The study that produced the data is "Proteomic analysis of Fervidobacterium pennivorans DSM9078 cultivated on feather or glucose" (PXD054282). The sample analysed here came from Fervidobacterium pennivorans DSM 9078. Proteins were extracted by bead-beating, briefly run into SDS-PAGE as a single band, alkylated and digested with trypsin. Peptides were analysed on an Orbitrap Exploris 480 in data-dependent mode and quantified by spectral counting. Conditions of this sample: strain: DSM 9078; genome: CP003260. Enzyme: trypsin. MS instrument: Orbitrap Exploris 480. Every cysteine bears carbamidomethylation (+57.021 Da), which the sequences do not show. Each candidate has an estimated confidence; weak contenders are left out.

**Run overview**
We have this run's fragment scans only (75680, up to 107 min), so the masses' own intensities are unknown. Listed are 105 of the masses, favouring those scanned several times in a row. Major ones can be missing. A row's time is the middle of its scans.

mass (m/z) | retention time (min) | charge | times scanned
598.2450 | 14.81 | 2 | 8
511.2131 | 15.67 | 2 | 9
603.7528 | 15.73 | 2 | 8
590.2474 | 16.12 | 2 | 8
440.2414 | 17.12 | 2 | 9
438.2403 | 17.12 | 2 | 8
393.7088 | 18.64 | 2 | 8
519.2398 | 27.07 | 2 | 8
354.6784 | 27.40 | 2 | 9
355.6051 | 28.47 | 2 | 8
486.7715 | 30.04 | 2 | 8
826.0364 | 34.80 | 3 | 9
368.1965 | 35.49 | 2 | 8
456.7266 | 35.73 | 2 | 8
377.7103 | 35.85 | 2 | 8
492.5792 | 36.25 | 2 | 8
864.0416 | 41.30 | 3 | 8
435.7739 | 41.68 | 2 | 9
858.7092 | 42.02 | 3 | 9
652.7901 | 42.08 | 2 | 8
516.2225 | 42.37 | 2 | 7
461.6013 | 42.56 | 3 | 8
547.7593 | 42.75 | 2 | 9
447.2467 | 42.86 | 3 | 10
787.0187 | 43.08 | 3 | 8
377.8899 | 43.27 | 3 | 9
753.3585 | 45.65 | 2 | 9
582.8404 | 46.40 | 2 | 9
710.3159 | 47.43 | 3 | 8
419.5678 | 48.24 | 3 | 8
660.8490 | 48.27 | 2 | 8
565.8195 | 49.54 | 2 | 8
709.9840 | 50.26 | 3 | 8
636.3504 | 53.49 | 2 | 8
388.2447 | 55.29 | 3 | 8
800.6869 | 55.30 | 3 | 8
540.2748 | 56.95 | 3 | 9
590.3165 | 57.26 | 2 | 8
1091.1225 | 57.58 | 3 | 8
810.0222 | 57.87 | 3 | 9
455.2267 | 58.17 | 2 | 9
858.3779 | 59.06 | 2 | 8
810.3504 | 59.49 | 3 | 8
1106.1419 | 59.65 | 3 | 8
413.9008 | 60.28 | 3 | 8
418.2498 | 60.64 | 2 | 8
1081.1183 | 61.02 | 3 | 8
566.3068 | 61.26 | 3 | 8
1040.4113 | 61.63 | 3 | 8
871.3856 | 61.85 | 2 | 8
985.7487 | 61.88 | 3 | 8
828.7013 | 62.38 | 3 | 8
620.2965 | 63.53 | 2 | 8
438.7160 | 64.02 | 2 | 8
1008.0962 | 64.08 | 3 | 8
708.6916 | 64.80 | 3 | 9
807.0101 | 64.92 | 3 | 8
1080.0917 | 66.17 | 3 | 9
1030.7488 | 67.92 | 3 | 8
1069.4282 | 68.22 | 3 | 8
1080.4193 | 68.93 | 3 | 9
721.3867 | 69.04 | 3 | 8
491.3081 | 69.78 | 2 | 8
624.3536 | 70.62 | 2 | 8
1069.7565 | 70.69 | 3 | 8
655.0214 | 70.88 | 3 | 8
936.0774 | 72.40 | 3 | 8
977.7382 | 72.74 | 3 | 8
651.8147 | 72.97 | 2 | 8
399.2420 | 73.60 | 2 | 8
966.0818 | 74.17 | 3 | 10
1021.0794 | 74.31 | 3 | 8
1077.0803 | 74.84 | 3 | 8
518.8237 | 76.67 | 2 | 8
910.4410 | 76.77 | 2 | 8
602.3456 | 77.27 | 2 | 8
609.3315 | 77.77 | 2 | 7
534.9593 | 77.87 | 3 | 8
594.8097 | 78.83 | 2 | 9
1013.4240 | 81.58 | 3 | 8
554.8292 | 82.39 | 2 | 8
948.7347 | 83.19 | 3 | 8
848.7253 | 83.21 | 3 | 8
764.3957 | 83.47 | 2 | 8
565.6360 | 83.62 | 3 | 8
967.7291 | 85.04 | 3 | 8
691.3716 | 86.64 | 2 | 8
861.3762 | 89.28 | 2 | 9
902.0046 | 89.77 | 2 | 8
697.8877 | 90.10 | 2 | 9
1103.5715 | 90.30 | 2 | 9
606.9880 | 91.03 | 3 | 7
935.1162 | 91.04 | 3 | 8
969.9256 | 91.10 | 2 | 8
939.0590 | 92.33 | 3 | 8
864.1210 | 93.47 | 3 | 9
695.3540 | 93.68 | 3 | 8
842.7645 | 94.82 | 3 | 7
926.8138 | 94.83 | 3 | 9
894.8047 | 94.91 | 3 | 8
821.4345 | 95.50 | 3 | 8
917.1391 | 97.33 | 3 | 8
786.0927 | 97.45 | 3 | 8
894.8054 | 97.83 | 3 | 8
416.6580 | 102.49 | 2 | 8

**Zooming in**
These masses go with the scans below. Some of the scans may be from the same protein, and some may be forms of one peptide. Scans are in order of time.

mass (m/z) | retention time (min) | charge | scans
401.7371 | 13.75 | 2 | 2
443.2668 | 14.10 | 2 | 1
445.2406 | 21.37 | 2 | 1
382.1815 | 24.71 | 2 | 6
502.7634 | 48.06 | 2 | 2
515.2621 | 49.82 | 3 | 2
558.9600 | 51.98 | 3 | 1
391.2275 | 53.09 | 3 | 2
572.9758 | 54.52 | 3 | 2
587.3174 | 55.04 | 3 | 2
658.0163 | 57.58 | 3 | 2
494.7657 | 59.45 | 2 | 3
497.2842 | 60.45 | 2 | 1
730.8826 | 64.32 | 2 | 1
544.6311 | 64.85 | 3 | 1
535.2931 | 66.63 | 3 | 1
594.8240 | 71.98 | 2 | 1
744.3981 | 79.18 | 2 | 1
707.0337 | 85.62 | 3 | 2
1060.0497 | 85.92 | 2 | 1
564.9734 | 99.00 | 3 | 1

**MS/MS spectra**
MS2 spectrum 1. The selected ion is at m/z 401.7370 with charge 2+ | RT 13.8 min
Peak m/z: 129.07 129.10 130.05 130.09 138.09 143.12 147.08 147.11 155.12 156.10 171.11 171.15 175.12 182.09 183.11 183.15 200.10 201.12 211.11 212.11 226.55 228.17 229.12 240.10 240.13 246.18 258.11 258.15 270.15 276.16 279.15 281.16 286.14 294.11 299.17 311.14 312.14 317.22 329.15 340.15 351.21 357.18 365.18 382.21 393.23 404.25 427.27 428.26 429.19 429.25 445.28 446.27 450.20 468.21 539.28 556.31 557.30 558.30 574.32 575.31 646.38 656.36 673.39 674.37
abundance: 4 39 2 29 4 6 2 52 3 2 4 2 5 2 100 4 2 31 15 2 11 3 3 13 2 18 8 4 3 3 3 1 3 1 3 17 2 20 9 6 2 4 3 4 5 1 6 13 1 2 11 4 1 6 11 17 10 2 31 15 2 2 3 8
Fragment ions: 129.10 y1-H2O, 130.09 y1-NH3, 147.11 y1, 228.17 b2, 258.15 y2-H2O, 276.16 y2, 279.15 y5-H2O²⁺, 286.14 internal VEG, 393.23 precursor-NH3²⁺, 656.36 b6, 674.37 y6
Candidate sequences: {"KVEGLEK": "35%"}
Protein: S-layer protein (Ferpe_1133, H9UCJ1), if the peptide is right

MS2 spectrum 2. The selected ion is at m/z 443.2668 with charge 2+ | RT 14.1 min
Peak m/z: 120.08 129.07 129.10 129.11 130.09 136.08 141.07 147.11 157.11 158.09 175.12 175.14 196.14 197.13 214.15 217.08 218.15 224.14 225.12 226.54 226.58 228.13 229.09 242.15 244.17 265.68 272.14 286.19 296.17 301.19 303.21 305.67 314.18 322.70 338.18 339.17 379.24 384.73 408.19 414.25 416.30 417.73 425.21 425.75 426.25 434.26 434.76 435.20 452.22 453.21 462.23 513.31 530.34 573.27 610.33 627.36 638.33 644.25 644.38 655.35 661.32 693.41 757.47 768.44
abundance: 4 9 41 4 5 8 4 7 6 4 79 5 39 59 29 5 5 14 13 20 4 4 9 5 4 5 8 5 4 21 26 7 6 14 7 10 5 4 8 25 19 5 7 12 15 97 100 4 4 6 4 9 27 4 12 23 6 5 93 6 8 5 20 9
Fragment ions: 129.11 Imm-R, 157.11 y1-H2O, 158.09 y1-NH3, 175.12 y1, 214.15 a2, 224.14 b2-H2O, 225.12 b2-NH3, 228.13 internal LN, 229.09 internal NN, 242.15 b2, 265.68 y4²⁺, 286.19 y2-NH3, 303.21 y2, 314.18 y5-NH3²⁺, 322.70 y5²⁺, 338.18 b3-H2O, 339.17 b3-NH3, 379.24 y6²⁺, 416.30 y3, 434.26 precursor-H2O²⁺, 434.76 precursor-NH3²⁺, 452.22 b4-H2O, 453.21 b4-NH3, 513.31 y4-NH3, 530.34 y4, 627.36 y5-NH3, 644.38 y5, 693.41 b6-H2O, 757.47 y6
Candidate sequences: {"QLNNLKR": "99%"}
Protein: S-layer protein (Ferpe_1133, H9UCJ1)

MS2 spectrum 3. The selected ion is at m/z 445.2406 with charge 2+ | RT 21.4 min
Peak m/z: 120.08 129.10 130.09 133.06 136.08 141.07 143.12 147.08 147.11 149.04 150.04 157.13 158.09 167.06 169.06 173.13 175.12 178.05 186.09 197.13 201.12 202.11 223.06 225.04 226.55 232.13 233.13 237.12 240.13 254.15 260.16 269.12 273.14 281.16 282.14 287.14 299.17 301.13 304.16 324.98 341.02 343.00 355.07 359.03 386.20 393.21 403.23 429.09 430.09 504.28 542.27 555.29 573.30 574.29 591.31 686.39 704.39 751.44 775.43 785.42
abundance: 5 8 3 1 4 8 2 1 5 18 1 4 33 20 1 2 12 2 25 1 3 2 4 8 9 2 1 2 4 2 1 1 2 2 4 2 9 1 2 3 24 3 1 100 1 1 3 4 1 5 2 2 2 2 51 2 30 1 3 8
Fragment ions: 158.09 a2, 169.06 b2-NH3, 173.13 internal IS-CO, 175.12 y1, 186.09 b2, 201.12 internal IS, 281.16 b3-H2O, 282.14 b3-NH3, 287.14 y2-NH3, 299.17 b3, 304.16 y2, 386.20 b4, 403.23 y3, 504.28 y4, 573.30 y5-H2O, 574.29 y5-NH3, 591.31 y5, 686.39 y6-H2O, 704.39 y6, 775.43 y7
Candidate sequences: {"NAISTVER": "99%"}
Protein: S-layer protein (Ferpe_1133, H9UCJ1)

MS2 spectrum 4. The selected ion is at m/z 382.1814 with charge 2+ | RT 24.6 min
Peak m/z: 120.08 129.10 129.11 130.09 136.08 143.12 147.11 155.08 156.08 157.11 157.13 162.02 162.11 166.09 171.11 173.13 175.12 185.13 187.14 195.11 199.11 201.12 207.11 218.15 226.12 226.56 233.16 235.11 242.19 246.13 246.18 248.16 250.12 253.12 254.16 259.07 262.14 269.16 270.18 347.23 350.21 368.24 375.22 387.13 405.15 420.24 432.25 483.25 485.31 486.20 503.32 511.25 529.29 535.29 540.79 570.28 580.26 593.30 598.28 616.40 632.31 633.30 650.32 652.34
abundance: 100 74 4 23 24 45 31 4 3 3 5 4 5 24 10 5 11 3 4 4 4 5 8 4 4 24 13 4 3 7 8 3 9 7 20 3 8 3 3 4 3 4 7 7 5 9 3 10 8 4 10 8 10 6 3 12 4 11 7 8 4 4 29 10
Fragment ions: no assignments
Candidate sequences: unidentified

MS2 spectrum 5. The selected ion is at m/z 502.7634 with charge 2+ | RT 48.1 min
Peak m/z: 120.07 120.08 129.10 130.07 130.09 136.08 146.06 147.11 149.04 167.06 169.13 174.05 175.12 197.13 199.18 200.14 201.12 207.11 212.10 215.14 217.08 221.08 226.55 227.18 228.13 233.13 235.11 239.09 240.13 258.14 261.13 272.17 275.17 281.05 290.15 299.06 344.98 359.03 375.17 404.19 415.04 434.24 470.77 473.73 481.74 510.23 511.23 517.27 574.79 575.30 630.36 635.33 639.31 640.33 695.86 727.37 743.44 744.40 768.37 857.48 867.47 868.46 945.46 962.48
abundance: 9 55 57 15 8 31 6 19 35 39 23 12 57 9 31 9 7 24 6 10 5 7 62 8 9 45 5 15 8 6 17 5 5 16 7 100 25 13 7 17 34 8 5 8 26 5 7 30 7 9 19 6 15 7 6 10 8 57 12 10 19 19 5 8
Fragment ions: 175.12 y1, 197.13 b2-CH4SO, 233.13 a2, 261.13 b2, 290.15 y2, 375.17 b3, 404.19 y3, 470.77 precursor-CH4SO²⁺, 517.27 y4, 630.36 y5, 727.37 y6-NH3, 744.40 y6, 857.48 y7
Candidate sequences: {"M[+15.9949]LNILNDR": "99%"}
Protein: S-layer protein (Ferpe_1133, H9UCJ1)

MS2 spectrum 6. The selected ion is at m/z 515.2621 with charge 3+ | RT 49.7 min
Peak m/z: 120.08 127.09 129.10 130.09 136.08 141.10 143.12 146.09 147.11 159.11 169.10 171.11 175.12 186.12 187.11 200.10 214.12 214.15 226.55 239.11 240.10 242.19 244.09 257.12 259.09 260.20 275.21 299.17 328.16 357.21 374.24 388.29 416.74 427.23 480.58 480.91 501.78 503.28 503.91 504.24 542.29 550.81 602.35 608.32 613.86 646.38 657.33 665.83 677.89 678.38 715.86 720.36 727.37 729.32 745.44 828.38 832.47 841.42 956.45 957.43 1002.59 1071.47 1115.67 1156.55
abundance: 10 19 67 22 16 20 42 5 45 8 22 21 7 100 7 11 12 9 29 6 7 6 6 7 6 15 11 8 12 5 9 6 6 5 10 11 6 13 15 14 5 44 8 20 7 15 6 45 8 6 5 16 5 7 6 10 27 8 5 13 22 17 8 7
Fragment ions: 129.10 y1-H2O, 130.09 y1-NH3, 147.11 y1, 186.12 a2, 214.12 b2, 242.19 y2-H2O, 260.20 y2, 357.21 y3-NH3, 374.24 y3, 503.28 y4, 542.29 y9-NH3²⁺, 550.81 y9²⁺, 602.35 y5, 608.32 y10²⁺, 665.83 y11²⁺
Candidate sequences: {"NVDDVRNEVENLK": "99%"}
Protein: S-layer protein (Ferpe_1133, H9UCJ1)

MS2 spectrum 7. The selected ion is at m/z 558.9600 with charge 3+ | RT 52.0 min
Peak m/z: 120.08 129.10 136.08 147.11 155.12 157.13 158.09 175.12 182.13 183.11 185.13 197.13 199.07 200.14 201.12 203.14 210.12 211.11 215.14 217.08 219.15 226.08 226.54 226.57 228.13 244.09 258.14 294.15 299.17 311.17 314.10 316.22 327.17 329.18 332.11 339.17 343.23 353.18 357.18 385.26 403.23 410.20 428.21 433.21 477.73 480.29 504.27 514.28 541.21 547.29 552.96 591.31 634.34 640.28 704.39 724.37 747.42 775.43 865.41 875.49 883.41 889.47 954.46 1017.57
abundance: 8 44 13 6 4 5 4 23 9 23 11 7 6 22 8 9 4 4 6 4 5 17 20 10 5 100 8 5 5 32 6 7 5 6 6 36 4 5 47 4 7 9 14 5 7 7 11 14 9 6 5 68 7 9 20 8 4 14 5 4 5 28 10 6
Relative to scan 3, this peptide measures about 785.39 Da heavier. The peaks in common include scan 3's y1, y3, y4, y5, y6 and y7.
Fragment ions: 158.09 y1-NH3, 175.12 y1, 200.14 a2, 210.12 b2-H2O, 211.11 b2-NH3, 228.13 b2, 299.17 internal NAI, 314.10 internal DSE-H2O, 332.11 internal DSE, 403.23 y3, 477.73 b9-NH3²⁺, 504.27 y4, 552.96 precursor-H2O³⁺, 591.31 y5, 704.39 y6, 724.37 y13²⁺, 775.43 y7, 883.41 b8-NH3, 889.47 y8, 954.46 b9-NH3, 1017.57 y9
Candidate sequences: {"QVDSEVKNAISTVER": "99%"}
Protein: S-layer protein (Ferpe_1133, H9UCJ1)

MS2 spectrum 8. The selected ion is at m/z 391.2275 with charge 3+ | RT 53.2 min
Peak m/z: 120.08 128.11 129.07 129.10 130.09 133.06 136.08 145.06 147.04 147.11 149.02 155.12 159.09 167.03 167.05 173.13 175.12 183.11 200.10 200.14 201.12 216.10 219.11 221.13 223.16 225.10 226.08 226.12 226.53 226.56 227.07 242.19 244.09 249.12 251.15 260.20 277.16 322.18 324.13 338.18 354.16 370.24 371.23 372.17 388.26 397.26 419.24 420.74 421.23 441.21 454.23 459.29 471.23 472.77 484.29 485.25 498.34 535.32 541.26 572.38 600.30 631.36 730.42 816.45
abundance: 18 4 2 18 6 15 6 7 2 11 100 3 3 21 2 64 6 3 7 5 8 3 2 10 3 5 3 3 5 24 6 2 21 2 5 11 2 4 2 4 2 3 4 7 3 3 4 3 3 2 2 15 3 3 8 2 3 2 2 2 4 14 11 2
Fragment ions: 129.10 y1-H2O, 130.09 y1-NH3, 147.11 y1, 200.14 a2, 242.19 y2-H2O, 260.20 y2, 370.24 y3-H2O, 371.23 y3-NH3, 388.26 y3, 454.23 b4-NH3, 459.29 y4, 472.77 y8²⁺, 572.38 y5, 600.30 b5, 816.45 y7
Candidate sequences: {"NLKDELAQLK": "90%"}
Protein: S-layer protein (Ferpe_1133, H9UCJ1)

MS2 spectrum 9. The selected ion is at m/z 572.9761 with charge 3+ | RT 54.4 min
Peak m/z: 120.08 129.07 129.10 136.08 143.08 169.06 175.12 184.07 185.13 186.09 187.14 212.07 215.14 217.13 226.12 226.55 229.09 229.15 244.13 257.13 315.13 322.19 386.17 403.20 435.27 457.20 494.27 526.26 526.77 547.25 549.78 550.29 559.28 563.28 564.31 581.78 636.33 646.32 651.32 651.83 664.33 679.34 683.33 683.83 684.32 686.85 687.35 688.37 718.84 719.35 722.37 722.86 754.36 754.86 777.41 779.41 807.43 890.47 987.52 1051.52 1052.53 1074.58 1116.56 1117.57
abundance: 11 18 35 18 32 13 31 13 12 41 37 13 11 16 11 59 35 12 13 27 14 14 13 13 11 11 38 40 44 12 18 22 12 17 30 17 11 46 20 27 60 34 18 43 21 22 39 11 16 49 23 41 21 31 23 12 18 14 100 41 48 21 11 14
Fragment ions: 129.10 y1-H2O, 212.07 b2-NH3, 229.09 b2, 688.37 y13²⁺, 1074.58 y10
Candidate sequences: {"NNISTLSGDVEALKQK": "60%"}
Protein: S-layer protein (Ferpe_1133, H9UCJ1), if the peptide is right

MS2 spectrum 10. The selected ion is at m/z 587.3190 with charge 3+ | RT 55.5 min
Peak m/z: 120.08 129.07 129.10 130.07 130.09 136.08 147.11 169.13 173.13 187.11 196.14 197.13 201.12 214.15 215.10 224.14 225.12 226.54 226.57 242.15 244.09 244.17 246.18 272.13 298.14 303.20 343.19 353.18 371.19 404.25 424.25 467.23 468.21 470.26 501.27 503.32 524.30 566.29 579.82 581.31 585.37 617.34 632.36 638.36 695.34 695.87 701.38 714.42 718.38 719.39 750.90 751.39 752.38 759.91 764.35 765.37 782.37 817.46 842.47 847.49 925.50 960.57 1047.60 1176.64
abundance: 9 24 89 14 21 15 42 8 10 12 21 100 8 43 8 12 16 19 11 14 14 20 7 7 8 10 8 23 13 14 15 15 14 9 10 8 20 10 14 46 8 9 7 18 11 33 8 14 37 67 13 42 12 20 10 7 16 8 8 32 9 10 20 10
Fragment ions: 129.10 y1-H2O, 130.09 y1-NH3, 147.11 y1, 173.13 internal SL-CO, 187.11 internal DV-CO, 201.12 internal SL, 214.15 a2, 215.10 internal DV, 224.14 b2-H2O, 225.12 b2-NH3, 242.15 b2, 244.09 internal QD, 246.18 y2, 303.20 y3, 353.18 b3-NH3, 404.25 y4, 424.25 y8²⁺, 467.23 b4-H2O, 468.21 b4-NH3, 503.32 y5, 524.30 y10²⁺, 566.29 b5-H2O, 579.82 y11-H2O²⁺, 581.31 precursor-H2O³⁺, 632.36 y6, 638.36 y12²⁺, 695.34 b6-H2O, 695.87 y13²⁺, 701.38 y7-H2O, 719.39 y7, 750.90 y14-H2O²⁺, 751.39 y14-NH3²⁺, 759.91 y14²⁺, 782.37 b7-H2O, 847.49 y8, 960.57 y9, 1047.60 y10, 1176.64 y11
Candidate sequences: {"QIQDVESLKSEVTGVK": "99%"}
Protein: S-layer protein (Ferpe_1133, H9UCJ1)

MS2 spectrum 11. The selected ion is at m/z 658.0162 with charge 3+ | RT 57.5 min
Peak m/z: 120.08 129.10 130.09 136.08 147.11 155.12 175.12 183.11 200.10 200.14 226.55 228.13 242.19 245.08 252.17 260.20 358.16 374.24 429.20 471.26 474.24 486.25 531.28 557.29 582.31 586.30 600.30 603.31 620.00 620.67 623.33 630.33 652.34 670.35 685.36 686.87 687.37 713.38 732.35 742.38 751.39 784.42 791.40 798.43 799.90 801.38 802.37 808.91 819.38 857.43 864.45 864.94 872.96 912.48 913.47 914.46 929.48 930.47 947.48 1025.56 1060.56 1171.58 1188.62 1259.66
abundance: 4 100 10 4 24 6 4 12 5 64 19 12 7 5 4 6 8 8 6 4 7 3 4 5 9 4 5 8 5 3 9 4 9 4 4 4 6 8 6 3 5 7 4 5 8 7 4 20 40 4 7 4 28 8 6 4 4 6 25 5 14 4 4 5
Relative to scan 8, this peptide measures about 800.37 Da heavier. The peaks in common include that scan's b5, y1 and y2. Shifted by that mass, divided by the ion's charge: scan 8's y3 to 1188.62 (y10 here), y4 to 1259.66 (y11 here), y8²⁺ to 872.96 (y15²⁺ here).
Fragment ions: 129.10 y1-H2O, 130.09 y1-NH3, 147.11 y1, 200.10 internal AQ, 200.14 a2, 228.13 b2, 242.19 y2-H2O, 245.08 internal DE, 260.20 y2, 358.16 y6-NH3²⁺, 374.24 y3, 429.20 internal DELA, 471.26 b4, 474.24 y8²⁺, 486.25 internal LKDE, 582.31 y15³⁺, 586.30 y10-NH3²⁺, 600.30 b5, 603.31 y5, 620.00 y16³⁺, 630.33 y11²⁺, 652.34 precursor-NH3³⁺, 685.36 b12²⁺, 686.87 y12²⁺, 687.37 y12²⁺ M+1, 713.38 b6, 732.35 y6, 742.38 b13²⁺, 751.39 y13²⁺, 784.42 b7, 791.40 b14-NH3²⁺, 799.90 b14²⁺, 801.38 y7-H2O, 808.91 y14²⁺, 819.38 y7, 872.96 y15²⁺, 912.48 b8, 913.47 b16²⁺, 929.48 y16²⁺, 947.48 y8, 1025.56 b9, 1060.56 y9, 1171.58 y10-NH3, 1188.62 y10, 1259.66 y11
Candidate sequences: {"NLKDELAQLKSENDNLK": "99%"}
Protein: S-layer protein (Ferpe_1133, H9UCJ1)

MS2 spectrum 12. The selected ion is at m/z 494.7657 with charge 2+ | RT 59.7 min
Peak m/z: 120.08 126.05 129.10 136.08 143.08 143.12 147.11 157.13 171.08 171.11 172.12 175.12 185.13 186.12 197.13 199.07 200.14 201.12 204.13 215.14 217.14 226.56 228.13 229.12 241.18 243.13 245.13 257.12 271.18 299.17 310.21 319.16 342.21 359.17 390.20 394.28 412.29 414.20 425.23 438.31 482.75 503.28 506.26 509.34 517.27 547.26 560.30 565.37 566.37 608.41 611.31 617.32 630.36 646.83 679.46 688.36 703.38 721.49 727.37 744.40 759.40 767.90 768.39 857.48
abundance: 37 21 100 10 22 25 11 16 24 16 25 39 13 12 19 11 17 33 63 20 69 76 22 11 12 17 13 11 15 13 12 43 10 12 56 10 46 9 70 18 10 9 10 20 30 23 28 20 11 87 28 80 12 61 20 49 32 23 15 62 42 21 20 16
Against scan 5, the neutral mass is about 16.00 Da lighter. The peaks in common include that scan's y1, y4, y5, y6 and y7. Moved by the same mass: scan 5's b2 to 245.13, b3 to 359.17.
Fragment ions: 175.12 y1, 217.14 a2, 245.13 b2, 359.17 b3, 517.27 y4, 630.36 y5, 727.37 y6-NH3, 744.40 y6, 857.48 y7
Candidate sequences: {"MLNILNDR": "90%"}
Protein: S-layer protein (Ferpe_1133, H9UCJ1)
Likely also present: AVKIPVIAAGGIADGK (3+), giving 147.11 y1, 171.11 b2, 204.13 y2, 319.16 y3, 390.20 y4, 412.29 b4, 503.28 y5, 509.34 b5, 560.30 y6, 608.41 b6, 617.32 y7, 688.36 y8, 721.49 b7, 759.40 y9

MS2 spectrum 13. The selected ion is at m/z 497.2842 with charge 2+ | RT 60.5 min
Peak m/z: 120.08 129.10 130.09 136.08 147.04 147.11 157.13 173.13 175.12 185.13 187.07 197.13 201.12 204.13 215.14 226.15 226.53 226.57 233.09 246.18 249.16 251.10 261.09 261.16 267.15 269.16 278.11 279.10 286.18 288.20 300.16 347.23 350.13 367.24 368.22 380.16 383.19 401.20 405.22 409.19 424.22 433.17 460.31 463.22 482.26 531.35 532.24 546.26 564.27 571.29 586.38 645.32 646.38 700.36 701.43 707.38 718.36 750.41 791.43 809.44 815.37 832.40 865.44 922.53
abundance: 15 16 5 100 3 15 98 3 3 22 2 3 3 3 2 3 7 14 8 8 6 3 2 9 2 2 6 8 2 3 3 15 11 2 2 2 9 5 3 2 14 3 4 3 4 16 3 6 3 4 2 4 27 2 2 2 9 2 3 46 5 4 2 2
Fragment ions: 129.10 y1-H2O, 130.09 y1-NH3, 136.08 Imm-Y, 147.11 y1, 157.13 a2, 173.13 internal TV-CO, 185.13 b2, 187.07 internal DA, 197.13 internal LT-H2O, 201.12 internal TV, 215.14 internal LT, 246.18 y2, 251.10 internal YD-CO, 279.10 internal YD, 300.16 internal DAL, 347.23 y3, 350.13 internal YDA, 401.20 internal DALT, 405.22 y7²⁺, 460.31 y4, 463.22 b4, 531.35 y5, 646.38 y6, 791.43 y7-H2O, 809.44 y7, 922.53 y8
Candidate sequences: {"ALYDALTVK": "99%"}
Protein: S-layer protein (Ferpe_1133, H9UCJ1)

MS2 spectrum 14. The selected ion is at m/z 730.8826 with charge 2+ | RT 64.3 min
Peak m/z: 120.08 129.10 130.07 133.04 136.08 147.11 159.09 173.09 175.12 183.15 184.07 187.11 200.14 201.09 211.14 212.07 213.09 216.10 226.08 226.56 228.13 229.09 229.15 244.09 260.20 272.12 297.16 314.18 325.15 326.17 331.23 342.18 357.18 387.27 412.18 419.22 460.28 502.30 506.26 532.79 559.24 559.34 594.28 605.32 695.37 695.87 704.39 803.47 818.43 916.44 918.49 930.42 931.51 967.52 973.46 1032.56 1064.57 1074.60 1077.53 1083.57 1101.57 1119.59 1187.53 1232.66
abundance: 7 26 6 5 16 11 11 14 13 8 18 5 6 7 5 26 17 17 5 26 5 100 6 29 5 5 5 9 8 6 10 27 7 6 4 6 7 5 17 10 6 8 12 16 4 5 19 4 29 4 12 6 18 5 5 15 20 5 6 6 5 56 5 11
Fragment ions: 129.10 y1-H2O, 147.11 y1, 173.09 internal EA-CO, 200.14 internal NI-CO, 201.09 internal EA, 212.07 b2-NH3, 228.13 internal NI, 229.09 b2, 260.20 y2, 272.12 internal GDV, 325.15 b3-NH3, 331.23 y3, 342.18 b3, 412.18 b4-NH3, 460.28 y4, 559.34 y5, 818.43 y8, 931.51 y9, 1032.56 y10, 1101.57 y11-H2O, 1119.59 y11, 1232.66 y12
Candidate sequences: {"NNISTLSGDVEALK": "99%"}
Protein: S-layer protein (Ferpe_1133, H9UCJ1)

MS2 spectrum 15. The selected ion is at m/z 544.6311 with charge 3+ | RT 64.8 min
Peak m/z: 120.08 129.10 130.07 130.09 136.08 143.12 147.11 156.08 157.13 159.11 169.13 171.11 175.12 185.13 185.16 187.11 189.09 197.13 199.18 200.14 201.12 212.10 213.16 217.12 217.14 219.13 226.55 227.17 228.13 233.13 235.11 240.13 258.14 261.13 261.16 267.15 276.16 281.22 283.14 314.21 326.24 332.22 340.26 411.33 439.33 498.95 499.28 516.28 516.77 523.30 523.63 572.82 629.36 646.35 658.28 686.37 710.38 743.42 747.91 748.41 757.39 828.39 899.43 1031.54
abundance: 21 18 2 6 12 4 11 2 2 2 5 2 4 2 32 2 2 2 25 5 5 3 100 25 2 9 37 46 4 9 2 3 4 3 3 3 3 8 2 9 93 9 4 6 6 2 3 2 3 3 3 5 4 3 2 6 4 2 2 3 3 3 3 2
Fragment ions: 129.10 y1-H2O, 130.09 y1-NH3, 147.11 y1, 197.13 b2-CH4SO, 233.13 a2, 258.14 y2-H2O, 261.13 b2, 267.15 y5²⁺, 276.16 y2, 516.28 y9²⁺, 523.30 precursor-CH4SO³⁺, 523.63 precursor-CH4SO³⁺ M+1, 572.82 y10²⁺, 629.36 y11²⁺, 686.37 y12²⁺, 1031.54 y9
Candidate sequences: {"M[+15.9949]LNILNDRISAVEK": "90%"}
Protein: S-layer protein (Ferpe_1133, H9UCJ1)

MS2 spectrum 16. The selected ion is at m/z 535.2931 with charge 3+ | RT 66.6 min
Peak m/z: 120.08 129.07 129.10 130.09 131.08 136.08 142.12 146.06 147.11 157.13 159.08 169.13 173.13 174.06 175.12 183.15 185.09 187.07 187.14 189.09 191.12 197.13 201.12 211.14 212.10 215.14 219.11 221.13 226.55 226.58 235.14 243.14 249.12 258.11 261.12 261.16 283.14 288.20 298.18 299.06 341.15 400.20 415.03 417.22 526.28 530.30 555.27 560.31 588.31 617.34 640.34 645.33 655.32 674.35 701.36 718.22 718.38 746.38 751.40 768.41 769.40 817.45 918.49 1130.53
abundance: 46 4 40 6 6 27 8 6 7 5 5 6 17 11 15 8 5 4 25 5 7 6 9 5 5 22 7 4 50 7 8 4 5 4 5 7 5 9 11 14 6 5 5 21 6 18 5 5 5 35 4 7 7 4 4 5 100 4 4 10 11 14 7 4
Fragment ions: 173.13 internal TV-CO, 175.12 y1, 187.14 a2, 189.09 internal TS, 197.13 b2-H2O, 201.12 internal TV, 215.14 b2, 243.14 internal LE, 258.11 internal EQ, 298.18 b3-H2O, 400.20 y3-NH3, 417.22 y3, 530.30 y4, 588.31 y10²⁺, 617.34 y5, 701.36 y6-NH3, 718.38 y6, 769.40 b7-H2O, 817.45 y7, 918.49 y8
Candidate sequences: {"LTTLEQTVTSLNQR": "99%"}
Protein: S-layer protein (Ferpe_1133, H9UCJ1)

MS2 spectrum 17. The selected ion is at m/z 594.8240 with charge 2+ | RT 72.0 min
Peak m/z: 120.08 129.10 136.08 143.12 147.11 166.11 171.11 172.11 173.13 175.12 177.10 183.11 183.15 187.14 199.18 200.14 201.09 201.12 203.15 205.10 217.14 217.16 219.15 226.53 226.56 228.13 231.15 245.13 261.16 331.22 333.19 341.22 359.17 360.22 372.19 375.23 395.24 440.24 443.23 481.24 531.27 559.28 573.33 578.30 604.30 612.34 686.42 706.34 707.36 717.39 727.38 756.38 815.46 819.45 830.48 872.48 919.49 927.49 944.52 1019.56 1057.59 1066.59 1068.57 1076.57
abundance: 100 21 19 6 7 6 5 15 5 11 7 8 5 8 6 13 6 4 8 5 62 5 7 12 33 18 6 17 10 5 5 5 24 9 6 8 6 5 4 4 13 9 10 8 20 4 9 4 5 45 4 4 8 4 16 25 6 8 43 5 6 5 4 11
Relative to scan 12, the neutral mass is about 200.12 Da heavier. The peaks in common include that scan's b2 and b3. Moved by the same mass: scan 12's y1 to 375.23 (y3 here), y4 to 717.39 (y6 here), y5 to 830.48 (y7 here), y6 to 944.52 (y8 here), y7 to 1057.59 (y9 here).
Fragment ions: 201.12 y2-H2O, 217.14 a2, 245.13 b2, 341.22 internal LNI, 359.17 b3, 375.23 y3, 604.30 y5, 717.39 y6, 830.48 y7, 927.49 y8-NH3, 944.52 y8, 1057.59 y9
Candidate sequences: {"MLNILNDRIS": "99%"}
Protein: S-layer protein (Ferpe_1133, H9UCJ1)

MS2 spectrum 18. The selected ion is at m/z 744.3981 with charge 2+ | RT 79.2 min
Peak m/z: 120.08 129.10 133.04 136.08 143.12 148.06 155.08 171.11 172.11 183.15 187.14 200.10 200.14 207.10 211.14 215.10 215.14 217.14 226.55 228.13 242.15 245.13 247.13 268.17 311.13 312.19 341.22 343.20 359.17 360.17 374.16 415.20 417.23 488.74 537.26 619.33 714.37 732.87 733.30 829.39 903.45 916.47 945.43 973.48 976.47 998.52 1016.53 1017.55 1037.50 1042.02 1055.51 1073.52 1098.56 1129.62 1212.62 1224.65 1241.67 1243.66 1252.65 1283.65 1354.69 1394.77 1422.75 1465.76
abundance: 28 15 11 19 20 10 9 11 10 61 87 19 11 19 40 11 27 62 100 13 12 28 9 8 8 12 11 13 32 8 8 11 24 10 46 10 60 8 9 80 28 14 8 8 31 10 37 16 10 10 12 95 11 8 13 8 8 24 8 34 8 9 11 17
Relative to scan 17, the neutral mass is about 299.15 Da heavier. Shared peaks include scan 17's b2 and b3. Shifted by that mass: that scan's y5 to 903.45 (y8 here), y6 to 1016.53 (y9 here), y7 to 1129.62 (y10 here), y8 to 1243.66 (y11 here).
Fragment ions: 148.06 y1, 217.14 a2, 245.13 b2, 247.13 y2, 359.17 b3, 903.45 y8, 998.52 y9-H2O, 1016.53 y9, 1129.62 y10, 1224.65 b11-NH3, 1241.67 b11, 1243.66 y11
Candidate sequences: {"MLNILNDRISAVE": "99%"}
Protein: S-layer protein (Ferpe_1133, H9UCJ1)

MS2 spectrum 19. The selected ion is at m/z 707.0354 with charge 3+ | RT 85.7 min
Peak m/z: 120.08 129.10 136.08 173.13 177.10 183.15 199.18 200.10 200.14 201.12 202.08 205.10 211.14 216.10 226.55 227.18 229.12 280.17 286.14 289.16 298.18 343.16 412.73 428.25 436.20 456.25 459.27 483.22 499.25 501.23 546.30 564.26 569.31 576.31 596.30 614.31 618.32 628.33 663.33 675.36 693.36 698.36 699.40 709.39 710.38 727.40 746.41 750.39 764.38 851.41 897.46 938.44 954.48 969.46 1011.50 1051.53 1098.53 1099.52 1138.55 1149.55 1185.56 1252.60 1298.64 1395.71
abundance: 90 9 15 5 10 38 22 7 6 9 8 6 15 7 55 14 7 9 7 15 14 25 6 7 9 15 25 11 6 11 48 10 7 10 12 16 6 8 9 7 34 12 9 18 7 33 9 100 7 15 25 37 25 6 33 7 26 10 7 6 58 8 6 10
Fragment ions: 129.10 y1-H2O, 201.12 a2, 229.12 b2, 343.16 b3, 428.25 a4, 436.20 y4, 456.25 b4, 564.26 y5, 663.33 y6, 764.38 y7, 851.41 y8, 938.44 y9, 1051.53 y10, 1138.55 y11, 1252.60 y12
Candidate sequences: {"IDNLIAQVNSLSSTVQDSSK": "90%"}
Protein: S-layer protein (Ferpe_1133, H9UCJ1)

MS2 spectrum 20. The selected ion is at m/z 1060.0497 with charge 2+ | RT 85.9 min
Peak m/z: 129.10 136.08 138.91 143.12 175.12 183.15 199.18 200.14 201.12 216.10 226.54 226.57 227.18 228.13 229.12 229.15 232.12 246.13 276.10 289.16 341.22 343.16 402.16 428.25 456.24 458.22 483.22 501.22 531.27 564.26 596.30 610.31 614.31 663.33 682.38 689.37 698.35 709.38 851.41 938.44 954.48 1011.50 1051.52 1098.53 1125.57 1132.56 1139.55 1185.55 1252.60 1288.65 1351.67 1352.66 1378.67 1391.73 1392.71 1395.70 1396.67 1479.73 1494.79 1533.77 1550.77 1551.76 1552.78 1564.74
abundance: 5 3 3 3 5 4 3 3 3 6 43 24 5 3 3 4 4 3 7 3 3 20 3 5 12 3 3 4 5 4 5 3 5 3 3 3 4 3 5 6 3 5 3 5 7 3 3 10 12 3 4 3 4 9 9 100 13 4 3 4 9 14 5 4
Same neutral mass as scan 19, at another charge and at about the same time. Shared peaks include that scan's b3, b4, y5, y6, y8, y9, y10 and y12.
Fragment ions: 129.10 y1-H2O, 201.12 a2, 229.12 b2, 343.16 b3, 428.25 a4, 456.24 b4, 564.26 y5, 663.33 y6, 851.41 y8, 938.44 y9, 1051.52 y10, 1252.60 y12, 1351.67 y13, 1479.73 y14, 1550.77 y15, 1551.76 y15 M+1
Candidate sequences: {"IDNLIAQVNSLSSTVQDSSK": "99%"}
Protein: S-layer protein (Ferpe_1133, H9UCJ1)

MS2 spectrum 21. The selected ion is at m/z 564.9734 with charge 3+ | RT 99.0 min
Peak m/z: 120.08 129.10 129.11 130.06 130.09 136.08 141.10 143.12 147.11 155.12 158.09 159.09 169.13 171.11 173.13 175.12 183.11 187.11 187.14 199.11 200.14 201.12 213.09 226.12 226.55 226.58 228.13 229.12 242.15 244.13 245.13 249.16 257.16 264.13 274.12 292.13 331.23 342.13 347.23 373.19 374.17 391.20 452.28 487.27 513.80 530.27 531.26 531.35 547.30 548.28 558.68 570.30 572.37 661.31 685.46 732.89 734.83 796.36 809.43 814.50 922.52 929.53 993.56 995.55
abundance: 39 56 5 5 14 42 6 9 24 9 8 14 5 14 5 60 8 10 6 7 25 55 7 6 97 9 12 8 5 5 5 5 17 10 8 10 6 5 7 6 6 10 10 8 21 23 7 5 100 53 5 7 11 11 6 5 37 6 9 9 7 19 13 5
Compared with scan 13, the neutral mass is about 699.34 Da heavier. Recurring here: scan 13's y1, y3, y5, y7 and y8.
Fragment ions: 129.10 y1-H2O, 130.09 y1-NH3, 136.08 Imm-Y, 147.11 y1, 201.12 a2, 229.12 b2, 347.23 y3, 531.35 y5, 732.89 y13²⁺, 809.43 y7, 922.52 y8, 993.56 y9
Candidate sequences: {"DLDDLKALYDALTVK": "99%"}
Protein: S-layer protein (Ferpe_1133, H9UCJ1)

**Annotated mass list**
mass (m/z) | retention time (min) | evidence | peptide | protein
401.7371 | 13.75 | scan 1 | KVEGLEK (only a guess) | S-layer protein (H9UCJ1), if the peptide is right
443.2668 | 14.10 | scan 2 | QLNNLKR | S-layer protein (H9UCJ1)
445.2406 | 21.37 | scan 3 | NAISTVER | S-layer protein (H9UCJ1)
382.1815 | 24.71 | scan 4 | unknown | -
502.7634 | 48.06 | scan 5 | M[+15.9949]LNILNDR | S-layer protein (H9UCJ1)
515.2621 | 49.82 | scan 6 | NVDDVRNEVENLK | S-layer protein (H9UCJ1)
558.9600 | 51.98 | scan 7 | QVDSEVKNAISTVER | S-layer protein (H9UCJ1)
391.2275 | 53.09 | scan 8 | NLKDELAQLK | S-layer protein (H9UCJ1)
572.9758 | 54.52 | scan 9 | NNISTLSGDVEALKQK (uncertain) | S-layer protein (H9UCJ1), if the peptide is right
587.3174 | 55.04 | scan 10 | QIQDVESLKSEVTGVK | S-layer protein (H9UCJ1)
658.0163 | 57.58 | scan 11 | NLKDELAQLKSENDNLK | S-layer protein (H9UCJ1)
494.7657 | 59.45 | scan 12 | MLNILNDR | S-layer protein (H9UCJ1)
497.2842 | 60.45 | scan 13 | ALYDALTVK | S-layer protein (H9UCJ1)
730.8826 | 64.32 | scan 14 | NNISTLSGDVEALK | S-layer protein (H9UCJ1)
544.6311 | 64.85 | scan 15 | M[+15.9949]LNILNDRISAVEK | S-layer protein (H9UCJ1)
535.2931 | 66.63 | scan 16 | LTTLEQTVTSLNQR | S-layer protein (H9UCJ1)
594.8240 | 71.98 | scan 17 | MLNILNDRIS | S-layer protein (H9UCJ1)
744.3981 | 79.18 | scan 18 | MLNILNDRISAVE | S-layer protein (H9UCJ1)
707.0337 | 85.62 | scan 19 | IDNLIAQVNSLSSTVQDSSK | S-layer protein (H9UCJ1)
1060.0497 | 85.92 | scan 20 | IDNLIAQVNSLSSTVQDSSK | S-layer protein (H9UCJ1)
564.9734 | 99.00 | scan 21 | DLDDLKALYDALTVK | S-layer protein (H9UCJ1)

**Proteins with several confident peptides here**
- Scans 2, 3, 5, 6, 7, 8, 10, 11, 12, 13, 14, 15, 16, 17, 18, 19, 20 and 21: 16 peptides of S-layer protein (Ferpe_1133, H9UCJ1). These scans cover residues 71-84, 130-171, 194-206, 209-222, 355-369, 377-406 and 415-431 of its 469 residues. Scans 1 and 9 may belong here too.